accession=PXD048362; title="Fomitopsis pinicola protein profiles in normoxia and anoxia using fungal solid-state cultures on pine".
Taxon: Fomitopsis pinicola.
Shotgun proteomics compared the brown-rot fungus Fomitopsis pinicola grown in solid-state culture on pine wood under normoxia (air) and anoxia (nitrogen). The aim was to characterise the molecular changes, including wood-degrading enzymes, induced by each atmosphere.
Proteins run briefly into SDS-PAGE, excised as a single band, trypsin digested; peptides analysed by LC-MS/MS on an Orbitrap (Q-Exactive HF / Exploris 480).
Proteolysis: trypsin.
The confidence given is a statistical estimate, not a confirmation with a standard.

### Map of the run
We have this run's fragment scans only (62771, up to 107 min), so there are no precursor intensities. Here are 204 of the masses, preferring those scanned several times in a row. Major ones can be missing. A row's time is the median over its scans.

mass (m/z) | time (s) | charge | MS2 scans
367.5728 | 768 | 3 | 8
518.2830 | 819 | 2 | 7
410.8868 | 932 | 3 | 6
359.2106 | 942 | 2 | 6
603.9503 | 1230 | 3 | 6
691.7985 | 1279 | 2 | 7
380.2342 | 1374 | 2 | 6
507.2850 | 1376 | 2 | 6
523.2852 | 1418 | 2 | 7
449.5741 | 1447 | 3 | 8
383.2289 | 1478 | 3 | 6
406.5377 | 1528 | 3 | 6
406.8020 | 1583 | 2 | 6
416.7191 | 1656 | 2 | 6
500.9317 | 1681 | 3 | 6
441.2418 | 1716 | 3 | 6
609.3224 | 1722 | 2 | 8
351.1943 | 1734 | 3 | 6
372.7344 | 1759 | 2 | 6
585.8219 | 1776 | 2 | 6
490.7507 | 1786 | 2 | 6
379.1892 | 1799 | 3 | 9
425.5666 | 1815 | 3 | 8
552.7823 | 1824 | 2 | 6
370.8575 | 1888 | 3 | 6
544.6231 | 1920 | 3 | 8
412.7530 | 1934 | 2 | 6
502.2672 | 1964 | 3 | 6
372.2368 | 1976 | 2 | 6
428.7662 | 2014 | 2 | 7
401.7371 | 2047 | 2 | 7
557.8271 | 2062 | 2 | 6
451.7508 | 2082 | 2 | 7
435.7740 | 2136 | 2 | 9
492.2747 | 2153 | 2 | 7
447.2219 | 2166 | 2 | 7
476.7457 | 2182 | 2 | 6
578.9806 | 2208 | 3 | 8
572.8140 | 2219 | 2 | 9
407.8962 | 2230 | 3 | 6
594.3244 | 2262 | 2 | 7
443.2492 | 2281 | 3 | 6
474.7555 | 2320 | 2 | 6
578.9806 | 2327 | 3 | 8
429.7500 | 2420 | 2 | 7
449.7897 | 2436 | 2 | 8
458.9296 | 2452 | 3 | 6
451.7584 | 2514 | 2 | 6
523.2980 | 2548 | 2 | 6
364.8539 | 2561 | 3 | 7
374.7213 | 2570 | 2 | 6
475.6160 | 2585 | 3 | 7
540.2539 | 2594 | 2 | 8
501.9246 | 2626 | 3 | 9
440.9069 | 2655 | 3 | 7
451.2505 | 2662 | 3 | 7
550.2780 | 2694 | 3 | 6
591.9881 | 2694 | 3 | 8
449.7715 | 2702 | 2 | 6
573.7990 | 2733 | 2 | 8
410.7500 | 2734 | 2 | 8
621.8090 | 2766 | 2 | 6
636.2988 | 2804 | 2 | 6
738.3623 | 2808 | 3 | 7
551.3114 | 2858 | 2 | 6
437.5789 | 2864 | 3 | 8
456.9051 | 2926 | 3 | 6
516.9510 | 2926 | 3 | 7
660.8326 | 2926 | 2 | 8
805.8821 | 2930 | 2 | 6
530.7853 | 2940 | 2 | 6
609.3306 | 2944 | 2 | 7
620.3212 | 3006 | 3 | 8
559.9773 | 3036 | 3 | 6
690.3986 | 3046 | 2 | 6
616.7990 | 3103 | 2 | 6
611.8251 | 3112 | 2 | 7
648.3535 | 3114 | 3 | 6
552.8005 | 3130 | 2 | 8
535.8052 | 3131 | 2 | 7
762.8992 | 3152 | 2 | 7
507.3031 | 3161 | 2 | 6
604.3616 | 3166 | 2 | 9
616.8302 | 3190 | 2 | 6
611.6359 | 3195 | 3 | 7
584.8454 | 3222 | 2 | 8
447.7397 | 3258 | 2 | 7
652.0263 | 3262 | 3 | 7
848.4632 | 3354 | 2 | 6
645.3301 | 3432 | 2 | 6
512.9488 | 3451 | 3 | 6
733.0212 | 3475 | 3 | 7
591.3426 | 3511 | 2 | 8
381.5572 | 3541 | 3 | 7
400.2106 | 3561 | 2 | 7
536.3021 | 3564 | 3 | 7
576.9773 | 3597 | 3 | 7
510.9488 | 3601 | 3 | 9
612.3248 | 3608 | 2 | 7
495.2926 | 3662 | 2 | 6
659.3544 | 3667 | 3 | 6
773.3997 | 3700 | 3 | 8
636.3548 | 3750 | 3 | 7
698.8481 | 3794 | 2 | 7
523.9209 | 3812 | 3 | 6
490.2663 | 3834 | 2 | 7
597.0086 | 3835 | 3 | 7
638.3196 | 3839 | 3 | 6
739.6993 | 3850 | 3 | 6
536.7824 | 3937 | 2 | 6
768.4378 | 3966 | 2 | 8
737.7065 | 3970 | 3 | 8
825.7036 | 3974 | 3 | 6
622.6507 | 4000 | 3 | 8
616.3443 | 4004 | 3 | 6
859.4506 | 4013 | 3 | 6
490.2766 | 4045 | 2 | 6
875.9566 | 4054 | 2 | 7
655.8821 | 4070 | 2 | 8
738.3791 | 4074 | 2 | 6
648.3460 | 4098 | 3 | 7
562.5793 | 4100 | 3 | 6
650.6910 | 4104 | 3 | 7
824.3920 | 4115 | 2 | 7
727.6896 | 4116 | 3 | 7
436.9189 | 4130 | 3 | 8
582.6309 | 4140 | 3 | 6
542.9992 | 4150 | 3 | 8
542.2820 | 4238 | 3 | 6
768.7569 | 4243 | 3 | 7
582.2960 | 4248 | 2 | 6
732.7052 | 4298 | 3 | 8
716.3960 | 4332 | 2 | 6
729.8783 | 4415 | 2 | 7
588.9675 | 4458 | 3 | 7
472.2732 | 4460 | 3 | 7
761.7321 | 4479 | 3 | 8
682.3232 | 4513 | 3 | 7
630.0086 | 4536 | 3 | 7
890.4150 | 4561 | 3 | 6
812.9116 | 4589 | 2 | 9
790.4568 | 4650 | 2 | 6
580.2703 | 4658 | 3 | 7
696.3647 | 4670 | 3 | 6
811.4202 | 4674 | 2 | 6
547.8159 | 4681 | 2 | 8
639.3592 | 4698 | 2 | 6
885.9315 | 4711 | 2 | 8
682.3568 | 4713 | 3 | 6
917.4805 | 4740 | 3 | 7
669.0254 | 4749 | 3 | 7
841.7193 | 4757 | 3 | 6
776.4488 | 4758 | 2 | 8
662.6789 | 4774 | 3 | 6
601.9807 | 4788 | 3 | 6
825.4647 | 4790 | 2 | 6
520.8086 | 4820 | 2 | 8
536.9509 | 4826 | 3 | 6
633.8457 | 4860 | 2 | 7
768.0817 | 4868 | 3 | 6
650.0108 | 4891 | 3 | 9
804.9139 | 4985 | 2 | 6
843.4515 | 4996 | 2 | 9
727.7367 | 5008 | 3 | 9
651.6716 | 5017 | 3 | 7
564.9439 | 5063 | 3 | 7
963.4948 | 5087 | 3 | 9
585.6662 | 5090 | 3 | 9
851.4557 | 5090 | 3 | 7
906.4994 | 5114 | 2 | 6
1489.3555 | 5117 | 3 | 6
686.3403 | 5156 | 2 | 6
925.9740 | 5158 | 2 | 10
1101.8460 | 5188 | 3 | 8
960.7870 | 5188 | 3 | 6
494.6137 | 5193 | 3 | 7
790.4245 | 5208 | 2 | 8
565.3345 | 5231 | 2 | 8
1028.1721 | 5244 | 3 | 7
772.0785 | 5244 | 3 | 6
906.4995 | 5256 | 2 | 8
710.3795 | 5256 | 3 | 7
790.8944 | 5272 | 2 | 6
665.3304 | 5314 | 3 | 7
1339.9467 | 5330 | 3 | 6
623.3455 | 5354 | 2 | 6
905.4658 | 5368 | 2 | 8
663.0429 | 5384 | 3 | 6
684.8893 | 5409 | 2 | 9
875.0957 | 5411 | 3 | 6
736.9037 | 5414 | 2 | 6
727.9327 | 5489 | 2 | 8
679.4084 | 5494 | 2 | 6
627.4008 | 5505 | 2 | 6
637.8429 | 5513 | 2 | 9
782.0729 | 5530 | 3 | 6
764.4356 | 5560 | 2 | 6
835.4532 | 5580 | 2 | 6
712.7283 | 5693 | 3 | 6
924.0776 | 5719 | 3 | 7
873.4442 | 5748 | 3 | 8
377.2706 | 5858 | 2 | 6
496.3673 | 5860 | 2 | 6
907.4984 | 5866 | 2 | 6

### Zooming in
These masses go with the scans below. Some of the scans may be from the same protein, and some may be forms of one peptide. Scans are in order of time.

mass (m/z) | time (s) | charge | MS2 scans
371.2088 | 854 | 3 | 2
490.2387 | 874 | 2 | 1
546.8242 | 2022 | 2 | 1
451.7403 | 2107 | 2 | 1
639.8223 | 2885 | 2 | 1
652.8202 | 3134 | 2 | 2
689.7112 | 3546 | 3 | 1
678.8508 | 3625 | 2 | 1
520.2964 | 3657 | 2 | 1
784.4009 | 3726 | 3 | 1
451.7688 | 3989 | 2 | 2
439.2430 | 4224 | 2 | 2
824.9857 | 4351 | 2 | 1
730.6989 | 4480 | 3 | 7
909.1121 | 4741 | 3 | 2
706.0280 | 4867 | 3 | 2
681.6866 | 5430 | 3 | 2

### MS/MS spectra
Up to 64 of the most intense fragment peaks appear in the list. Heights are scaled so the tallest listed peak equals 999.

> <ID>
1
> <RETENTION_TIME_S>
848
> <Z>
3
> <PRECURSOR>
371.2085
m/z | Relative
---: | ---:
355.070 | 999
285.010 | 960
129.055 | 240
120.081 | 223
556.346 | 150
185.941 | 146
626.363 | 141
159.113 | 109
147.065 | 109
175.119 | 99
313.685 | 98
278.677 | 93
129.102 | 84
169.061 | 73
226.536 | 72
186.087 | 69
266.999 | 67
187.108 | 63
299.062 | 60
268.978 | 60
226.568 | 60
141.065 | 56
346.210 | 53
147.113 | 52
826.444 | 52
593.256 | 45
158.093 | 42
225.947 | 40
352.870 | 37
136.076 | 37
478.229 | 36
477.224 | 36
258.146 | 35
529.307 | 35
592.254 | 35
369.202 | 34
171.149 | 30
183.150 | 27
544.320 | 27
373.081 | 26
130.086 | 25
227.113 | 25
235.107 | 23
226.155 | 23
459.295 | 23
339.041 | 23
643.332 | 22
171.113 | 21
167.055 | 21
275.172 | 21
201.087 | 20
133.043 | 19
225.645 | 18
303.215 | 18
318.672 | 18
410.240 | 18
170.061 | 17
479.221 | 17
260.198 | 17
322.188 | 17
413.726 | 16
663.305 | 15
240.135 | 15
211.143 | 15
Labelled peaks: 175.119 is y1 +R, 529.307 is y4 +PKE, 626.363 is y5 +P, 313.685 is y5^2, 826.444 is y7 +AE, 413.726 is y7^2, 187.108 is b2 +VS, 158.093 is y1-NH3, 369.202 is y6-H2O^2, 159.113 is a2
Likeliest peptide: VSVAEPPKER
Confidence: fairly high
Alternative assignments: none

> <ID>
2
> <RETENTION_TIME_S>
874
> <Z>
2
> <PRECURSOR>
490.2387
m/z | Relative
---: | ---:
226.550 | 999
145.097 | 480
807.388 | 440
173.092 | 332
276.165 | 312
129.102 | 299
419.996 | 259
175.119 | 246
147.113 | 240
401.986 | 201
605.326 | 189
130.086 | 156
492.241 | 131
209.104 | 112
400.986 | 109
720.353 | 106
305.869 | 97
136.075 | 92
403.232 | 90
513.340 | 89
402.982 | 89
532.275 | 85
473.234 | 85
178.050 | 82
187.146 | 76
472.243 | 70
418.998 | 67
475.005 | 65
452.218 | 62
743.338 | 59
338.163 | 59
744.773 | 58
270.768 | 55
Labelled peaks: 175.119 is y1 +R, 276.165 is y2 +T, 492.241 is y4 +TD, 605.326 is y5 +I, 720.353 is y6 +D, 807.388 is y7 +S, 173.092 is b2 +TA, 145.097 is a2
Likeliest peptide: TASDITDTR
Confidence: high
Alternative assignments: none

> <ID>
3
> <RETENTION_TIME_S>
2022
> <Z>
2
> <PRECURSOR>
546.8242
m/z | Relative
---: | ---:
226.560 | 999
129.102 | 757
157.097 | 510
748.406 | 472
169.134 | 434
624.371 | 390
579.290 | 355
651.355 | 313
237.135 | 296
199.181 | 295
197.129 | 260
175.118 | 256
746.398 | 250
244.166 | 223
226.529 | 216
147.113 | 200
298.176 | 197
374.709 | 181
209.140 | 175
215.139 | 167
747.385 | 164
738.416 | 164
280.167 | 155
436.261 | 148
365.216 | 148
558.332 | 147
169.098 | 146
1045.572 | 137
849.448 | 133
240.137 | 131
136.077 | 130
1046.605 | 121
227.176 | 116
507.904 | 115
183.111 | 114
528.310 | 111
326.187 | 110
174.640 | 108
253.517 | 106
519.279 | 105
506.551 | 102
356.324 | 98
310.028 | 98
Labelled peaks: 147.113 is y1 +K, 244.166 is y2 +P, 624.371 is y6, 738.416 is y7 +N, 227.176 is b2 +LL, 129.102 is y1-H2O, 849.448 is y8-NH3, 199.181 is a2
Likeliest peptide: LLQNPPSVPK
Confidence: high
Alternative assignments: none

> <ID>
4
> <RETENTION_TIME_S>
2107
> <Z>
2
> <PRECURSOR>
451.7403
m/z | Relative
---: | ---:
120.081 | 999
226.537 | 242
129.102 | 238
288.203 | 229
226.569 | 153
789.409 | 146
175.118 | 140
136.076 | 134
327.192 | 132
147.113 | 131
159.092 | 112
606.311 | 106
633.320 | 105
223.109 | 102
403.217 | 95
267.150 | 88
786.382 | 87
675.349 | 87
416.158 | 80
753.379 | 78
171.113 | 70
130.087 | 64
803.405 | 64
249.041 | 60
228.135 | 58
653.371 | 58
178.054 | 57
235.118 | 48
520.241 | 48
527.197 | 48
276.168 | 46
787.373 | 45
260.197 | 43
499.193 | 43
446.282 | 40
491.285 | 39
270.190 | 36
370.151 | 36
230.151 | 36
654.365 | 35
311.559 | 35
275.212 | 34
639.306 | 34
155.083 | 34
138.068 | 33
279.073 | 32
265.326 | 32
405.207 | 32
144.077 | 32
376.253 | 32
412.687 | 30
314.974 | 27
Labelled peaks: 147.113 is y1 +K, 260.197 is y2 +L, 446.282 is y3 +W, 675.349 is y5 +ND, 803.405 is y6 +Q, 228.135 is b2 +VQ, 129.102 is y1-H2O, 130.087 is y1-NH3, 786.382 is y6-NH3, 159.092 is W immonium
Likeliest peptide: VQNDWLK
Confidence: fairly high
Alternative assignments: none

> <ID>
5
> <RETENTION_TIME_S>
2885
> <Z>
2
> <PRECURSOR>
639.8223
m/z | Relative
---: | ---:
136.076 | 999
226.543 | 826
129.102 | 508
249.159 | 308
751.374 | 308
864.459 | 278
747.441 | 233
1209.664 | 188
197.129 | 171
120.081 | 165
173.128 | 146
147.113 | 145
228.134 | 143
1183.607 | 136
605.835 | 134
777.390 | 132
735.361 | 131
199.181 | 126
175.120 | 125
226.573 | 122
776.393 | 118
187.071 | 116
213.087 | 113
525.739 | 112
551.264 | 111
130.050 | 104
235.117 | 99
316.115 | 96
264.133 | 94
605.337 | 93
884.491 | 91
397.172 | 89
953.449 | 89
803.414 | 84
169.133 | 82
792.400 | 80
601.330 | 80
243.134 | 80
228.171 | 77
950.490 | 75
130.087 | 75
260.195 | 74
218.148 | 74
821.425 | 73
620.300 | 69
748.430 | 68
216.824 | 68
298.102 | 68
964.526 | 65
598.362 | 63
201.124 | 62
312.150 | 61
Labelled peaks: 175.120 is y1 +R, 551.264 is y5, 751.374 is y7 +LS, 864.459 is y8 +L, 187.071 is b2 +EG, 316.115 is b3 +E, 298.102 is b3-H2O, 397.172 is b4-H2O
Likeliest peptide: EGEVLLSGSMTR
Confidence: fairly high
Alternative assignments: none

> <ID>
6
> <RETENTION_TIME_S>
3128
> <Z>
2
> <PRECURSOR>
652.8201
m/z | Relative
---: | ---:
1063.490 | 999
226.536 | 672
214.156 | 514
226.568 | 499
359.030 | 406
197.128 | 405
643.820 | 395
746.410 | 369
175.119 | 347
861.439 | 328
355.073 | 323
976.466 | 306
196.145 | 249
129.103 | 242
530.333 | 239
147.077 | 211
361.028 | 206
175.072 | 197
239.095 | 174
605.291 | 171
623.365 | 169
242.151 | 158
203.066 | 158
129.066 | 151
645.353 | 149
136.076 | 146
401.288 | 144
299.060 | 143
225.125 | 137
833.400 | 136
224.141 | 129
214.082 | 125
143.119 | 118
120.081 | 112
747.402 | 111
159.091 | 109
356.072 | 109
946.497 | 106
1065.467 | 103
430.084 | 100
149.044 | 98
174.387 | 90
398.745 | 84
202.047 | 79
Labelled peaks: 175.119 is y1 +R, 401.288 is y3 +LL, 530.333 is y4 +E, 645.353 is y5 +D, 746.410 is y6 +T, 861.439 is y7 +D, 976.466 is y8 +D, 1063.490 is y9 +S, 242.151 is b2 +QL, 224.141 is b2-H2O, 225.125 is b2-NH3, 214.156 is a2, 643.820 is parent-H2O^2, 175.072 is internal SD-CO, 203.066 is internal SD
Likeliest peptide: QLSDDTDELLR
Confidence: high
Alternative assignments: none

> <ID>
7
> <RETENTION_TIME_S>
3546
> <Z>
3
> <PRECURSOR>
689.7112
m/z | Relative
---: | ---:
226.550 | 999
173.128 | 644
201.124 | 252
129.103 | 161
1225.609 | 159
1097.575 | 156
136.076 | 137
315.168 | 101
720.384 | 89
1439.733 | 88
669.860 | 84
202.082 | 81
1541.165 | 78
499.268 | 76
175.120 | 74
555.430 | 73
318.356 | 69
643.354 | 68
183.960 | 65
Labelled peaks: 175.120 is y1 +R, 1097.575 is y9, 1225.609 is y10 +Q, 669.860 is y11^2 +L, 720.384 is y12^2 +T, 201.124 is b2 +TV, 315.168 is b3 +N, 173.128 is a2, 202.082 is internal NS
Likeliest peptide: TVNSLLTLQTNEQHLVTR
Confidence: fairly high
Alternative assignments: none

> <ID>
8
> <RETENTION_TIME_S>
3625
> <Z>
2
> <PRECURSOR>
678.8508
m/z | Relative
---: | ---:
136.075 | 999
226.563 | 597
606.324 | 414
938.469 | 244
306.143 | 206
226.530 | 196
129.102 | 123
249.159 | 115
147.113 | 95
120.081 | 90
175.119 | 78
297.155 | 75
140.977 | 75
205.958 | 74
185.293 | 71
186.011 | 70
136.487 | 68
Labelled peaks: 147.113 is y1 +K, 606.324 is y5, 938.469 is y8 +NFA, 306.143 is b3 +AAY, 129.102 is y1-H2O, 297.155 is internal PAQ, 120.081 is F immonium, 136.075 is Y immonium
Likeliest peptide: AAYLNFAPAQYK
Confidence: fairly high
Alternative assignments: none

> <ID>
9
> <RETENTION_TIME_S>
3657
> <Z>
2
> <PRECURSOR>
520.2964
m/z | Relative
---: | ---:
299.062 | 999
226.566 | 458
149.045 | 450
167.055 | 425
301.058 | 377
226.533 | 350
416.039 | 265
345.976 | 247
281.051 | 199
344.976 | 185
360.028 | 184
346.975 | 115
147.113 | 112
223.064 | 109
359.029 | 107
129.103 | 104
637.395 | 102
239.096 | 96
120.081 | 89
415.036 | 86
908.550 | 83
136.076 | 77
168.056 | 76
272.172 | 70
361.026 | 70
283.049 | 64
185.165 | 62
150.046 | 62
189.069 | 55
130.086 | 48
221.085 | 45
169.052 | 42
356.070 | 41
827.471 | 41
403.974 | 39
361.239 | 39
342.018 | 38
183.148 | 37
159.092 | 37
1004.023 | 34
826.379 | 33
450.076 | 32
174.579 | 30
Labelled peaks: 147.113 is y1 +K, 361.239 is y3 +TI, 637.395 is y5 +YL, 908.550 is y8 +GTL, 189.069 is b2 +MG, 129.103 is y1-H2O, 130.086 is y1-NH3, 136.076 is Y immonium
Likeliest peptide: MGTLYLTIK
Confidence: fairly high
Alternative assignments: none

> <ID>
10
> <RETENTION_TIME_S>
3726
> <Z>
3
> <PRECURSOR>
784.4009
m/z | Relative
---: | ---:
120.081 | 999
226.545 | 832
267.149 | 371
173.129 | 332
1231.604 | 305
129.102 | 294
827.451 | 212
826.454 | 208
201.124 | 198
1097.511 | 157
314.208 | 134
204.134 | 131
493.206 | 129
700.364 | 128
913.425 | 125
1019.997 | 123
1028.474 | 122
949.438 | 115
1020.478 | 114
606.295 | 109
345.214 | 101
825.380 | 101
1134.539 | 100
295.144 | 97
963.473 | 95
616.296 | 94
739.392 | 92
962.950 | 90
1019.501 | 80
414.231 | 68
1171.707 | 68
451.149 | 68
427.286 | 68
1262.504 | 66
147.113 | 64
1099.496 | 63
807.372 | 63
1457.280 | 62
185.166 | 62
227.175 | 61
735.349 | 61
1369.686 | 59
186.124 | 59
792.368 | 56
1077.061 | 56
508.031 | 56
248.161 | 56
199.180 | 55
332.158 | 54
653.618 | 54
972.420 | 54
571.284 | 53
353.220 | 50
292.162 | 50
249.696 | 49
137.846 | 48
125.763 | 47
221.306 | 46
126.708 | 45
Labelled peaks: 147.113 is y1 +K, 248.161 is y2 +T, 345.214 is y3 +P, 700.364 is y7, 913.425 is y16^2, 962.950 is y17^2 +V, 1019.501 is y18^2 +L, 201.124 is b2 +SI, 314.208 is b3 +I, 129.102 is y1-H2O, 414.231 is y4-H2O, 173.129 is a2, 1019.997 is y18^2 M+1
Likeliest peptide: SIILVDQDVAYYRDPNGSPTK
Confidence: fairly high
Alternative assignments: none

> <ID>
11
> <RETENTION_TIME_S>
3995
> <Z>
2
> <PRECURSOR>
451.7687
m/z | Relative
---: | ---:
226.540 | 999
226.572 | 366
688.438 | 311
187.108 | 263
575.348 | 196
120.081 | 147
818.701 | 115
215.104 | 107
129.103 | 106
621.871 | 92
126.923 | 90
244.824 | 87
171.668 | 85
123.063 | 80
Labelled peaks: 575.348 is y5, 688.438 is y6 +L, 215.104 is b2 +DV, 187.108 is a2
Likeliest peptide: DVLSLVTR
Confidence: fairly high
Alternative assignments: none

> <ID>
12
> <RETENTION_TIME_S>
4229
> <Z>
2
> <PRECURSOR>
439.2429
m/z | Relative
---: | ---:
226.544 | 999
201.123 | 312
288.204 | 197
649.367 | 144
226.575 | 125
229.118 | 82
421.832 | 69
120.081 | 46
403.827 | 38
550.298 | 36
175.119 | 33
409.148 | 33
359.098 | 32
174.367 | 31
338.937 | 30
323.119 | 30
Labelled peaks: 175.119 is y1 +R, 288.204 is y2 +L, 550.298 is y4 +FD, 649.367 is y5 +V, 229.118 is b2 +DI, 201.123 is a2, 120.081 is F immonium
Likeliest peptide: DIVFDLR
Confidence: high
Alternative assignments: none

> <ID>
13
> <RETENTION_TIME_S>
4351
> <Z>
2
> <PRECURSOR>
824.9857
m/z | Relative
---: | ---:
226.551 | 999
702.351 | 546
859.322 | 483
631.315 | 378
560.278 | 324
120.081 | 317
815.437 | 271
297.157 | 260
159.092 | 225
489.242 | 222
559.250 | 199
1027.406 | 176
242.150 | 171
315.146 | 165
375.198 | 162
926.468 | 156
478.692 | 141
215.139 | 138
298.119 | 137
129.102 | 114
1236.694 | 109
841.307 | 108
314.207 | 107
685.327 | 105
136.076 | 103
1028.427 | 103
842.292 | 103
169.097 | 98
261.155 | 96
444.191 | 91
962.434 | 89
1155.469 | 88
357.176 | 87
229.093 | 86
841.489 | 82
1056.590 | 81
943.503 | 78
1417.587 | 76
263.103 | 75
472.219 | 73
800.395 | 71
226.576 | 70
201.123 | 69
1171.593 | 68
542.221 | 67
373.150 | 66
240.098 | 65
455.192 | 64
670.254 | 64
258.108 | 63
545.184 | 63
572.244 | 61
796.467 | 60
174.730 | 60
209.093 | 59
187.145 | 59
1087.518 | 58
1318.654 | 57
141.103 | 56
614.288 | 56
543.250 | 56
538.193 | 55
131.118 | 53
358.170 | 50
Labelled peaks: 841.489 is y7, 1236.694 is y11, 215.139 is b2 +TL, 314.207 is b3 +V, 129.102 is y1-H2O, 187.145 is a2
Likeliest peptide: TLVVPAVQPLNIEQK
Confidence: fairly high
Alternative assignments: none

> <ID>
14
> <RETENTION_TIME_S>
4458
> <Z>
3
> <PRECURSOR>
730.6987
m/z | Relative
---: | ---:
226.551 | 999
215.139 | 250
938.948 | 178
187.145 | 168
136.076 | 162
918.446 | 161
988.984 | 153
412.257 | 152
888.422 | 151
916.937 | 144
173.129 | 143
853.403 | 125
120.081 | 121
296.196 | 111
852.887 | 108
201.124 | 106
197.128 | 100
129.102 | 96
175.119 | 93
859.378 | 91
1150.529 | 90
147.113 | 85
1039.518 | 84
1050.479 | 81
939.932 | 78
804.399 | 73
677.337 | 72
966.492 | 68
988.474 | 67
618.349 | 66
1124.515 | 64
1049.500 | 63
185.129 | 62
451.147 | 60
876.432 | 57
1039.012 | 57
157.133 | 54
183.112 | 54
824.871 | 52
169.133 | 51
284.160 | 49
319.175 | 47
Labelled peaks: none
Likeliest peptide: not identified

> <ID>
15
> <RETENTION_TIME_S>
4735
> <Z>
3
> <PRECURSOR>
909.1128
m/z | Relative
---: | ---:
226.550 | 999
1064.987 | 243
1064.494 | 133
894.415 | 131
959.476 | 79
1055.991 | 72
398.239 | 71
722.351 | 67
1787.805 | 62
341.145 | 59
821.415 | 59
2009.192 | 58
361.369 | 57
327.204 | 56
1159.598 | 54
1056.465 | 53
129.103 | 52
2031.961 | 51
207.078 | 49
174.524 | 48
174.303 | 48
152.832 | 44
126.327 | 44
Labelled peaks: 722.351 is y6, 821.415 is y7 +V, 1787.805 is y16, 894.415 is y16^2, 1064.494 is y19^2 +PNE, 327.204 is b3 +VLN, 398.239 is b4 +A, 1055.991 is y19-NH3^2, 341.145 is internal PNE, 1064.987 is y19^2 M+1
Likeliest peptide: VLNASLPNEPSGSWDSIHVFEAAER
Confidence: fairly high
Alternative assignments: none

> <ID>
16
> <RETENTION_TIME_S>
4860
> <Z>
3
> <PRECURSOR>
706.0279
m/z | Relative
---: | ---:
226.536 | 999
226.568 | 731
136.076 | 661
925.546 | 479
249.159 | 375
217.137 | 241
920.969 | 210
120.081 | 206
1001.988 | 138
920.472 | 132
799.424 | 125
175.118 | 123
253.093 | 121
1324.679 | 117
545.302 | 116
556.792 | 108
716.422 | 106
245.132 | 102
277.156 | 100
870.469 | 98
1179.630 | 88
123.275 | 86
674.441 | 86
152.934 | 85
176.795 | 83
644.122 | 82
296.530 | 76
Labelled peaks: 175.118 is y1 +R, 545.302 is y5, 925.546 is y9, 1324.679 is y12 +FHD, 920.472 is y17^2, 1001.988 is y18^2 +Y, 277.156 is b2 +IY, 249.159 is a2, 253.093 is internal HD, 120.081 is F immonium, 136.076 is Y immonium, 920.969 is y17^2 M+1
Likeliest peptide: IYTEDAVFHDPIGIAEGLR
Confidence: fairly high
Alternative assignments: none

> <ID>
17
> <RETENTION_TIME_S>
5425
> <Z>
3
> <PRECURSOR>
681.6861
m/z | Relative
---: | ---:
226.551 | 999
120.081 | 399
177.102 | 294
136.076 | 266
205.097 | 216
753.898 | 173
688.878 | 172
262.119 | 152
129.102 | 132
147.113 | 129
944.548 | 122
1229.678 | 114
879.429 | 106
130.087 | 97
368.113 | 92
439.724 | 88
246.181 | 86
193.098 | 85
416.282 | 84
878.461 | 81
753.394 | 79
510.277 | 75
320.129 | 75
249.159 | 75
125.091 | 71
Labelled peaks: 147.113 is y1 +K, 246.181 is y2 +V, 416.282 is y4 +GL, 944.548 is y9, 1229.678 is y12 +GDL, 688.878 is y13^2 +F, 753.394 is y14^2 +E, 205.097 is b2 +GF, 262.119 is b3 +G, 129.102 is y1-H2O, 130.087 is y1-NH3, 177.102 is a2, 120.081 is F immonium, 136.076 is Y immonium
Likeliest peptide: GFGYIEFGDLDGLKDGLVK
Confidence: high
Alternative assignments: none

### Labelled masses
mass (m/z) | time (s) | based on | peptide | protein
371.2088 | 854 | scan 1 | VSVAEPPKER | RRM domain-containing protein (S8DJ31)
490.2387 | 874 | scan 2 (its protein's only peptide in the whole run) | TASDITDTR | Protein kinase domain-containing protein (S8EL11) (rests on one peptide)
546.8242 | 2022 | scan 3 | LLQNPPSVPK | SnoaL-like domain-containing protein (S8FRG4)
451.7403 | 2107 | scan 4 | VQNDWLK | LCCL domain-containing protein (S8EFQ3)
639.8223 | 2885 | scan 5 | EGEVLLSGSMTR | F-actin-capping protein subunit beta (S8DS64)
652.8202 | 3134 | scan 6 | QLSDDTDELLR | LCCL domain-containing protein (S8EFQ3)
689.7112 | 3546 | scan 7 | TVNSLLTLQTNEQHLVTR | SnoaL-like domain-containing protein (S8FRG4)
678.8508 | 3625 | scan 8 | AAYLNFAPAQYK | HCP-like protein (S8E1V3)
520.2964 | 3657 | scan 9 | MGTLYLTIK | LCCL domain-containing protein (S8EFQ3)
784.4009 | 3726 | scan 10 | SIILVDQDVAYYRDPNGSPTK | SnoaL-like domain-containing protein (S8FRG4)
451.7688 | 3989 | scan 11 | DVLSLVTR | HCP-like protein (S8E1V3)
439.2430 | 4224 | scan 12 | DIVFDLR | F-actin-capping protein subunit beta (S8DS64)
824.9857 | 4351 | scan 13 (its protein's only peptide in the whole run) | TLVVPAVQPLNIEQK | Trafficking protein particle complex subunit 11 domain-containing protein (S8FPV3) (rests on one peptide)
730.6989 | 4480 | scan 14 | no label | -
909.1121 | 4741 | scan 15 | VLNASLPNEPSGSWDSIHVFEAAER | F-actin-capping protein subunit beta (S8DS64)
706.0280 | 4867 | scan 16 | IYTEDAVFHDPIGIAEGLR | SnoaL-like domain-containing protein (S8FRG4)
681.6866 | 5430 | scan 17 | GFGYIEFGDLDGLKDGLVK | RRM domain-containing protein (S8DJ31)

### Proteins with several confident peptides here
- Scans 1 and 17: 2 peptides of RRM domain-containing protein (FOMPIDRAFT_1026473, S8DJ31, Fomitopsis schrenkii). These scans cover residues 118-136 and 148-157 of its 479 residues.
- Scans 3, 7, 10 and 16: 4 peptides of SnoaL-like domain-containing protein (FOMPIDRAFT_1046299, S8FRG4, Fomitopsis schrenkii). These scans cover residues 48-66 and 89-137 of its 185 residues.
- Scans 4, 6 and 9: 3 peptides of LCCL domain-containing protein (FOMPIDRAFT_1046382, S8EFQ3, Fomitopsis schrenkii). These scans cover residues 21-31, 45-53 and 109-115 of its 186 residues.
- Scans 5, 12 and 15: 3 peptides of F-actin-capping protein subunit beta (FOMPIDRAFT_1025510, S8DS64, Fomitopsis schrenkii). These scans cover residues 137-161, 202-213 and 256-262 of its 286 residues.
- Scans 8 and 11: 2 peptides of HCP-like protein (FOMPIDRAFT_1042199, S8E1V3, Fomitopsis schrenkii). These scans cover residues 228-235 and 446-457 of its 774 residues.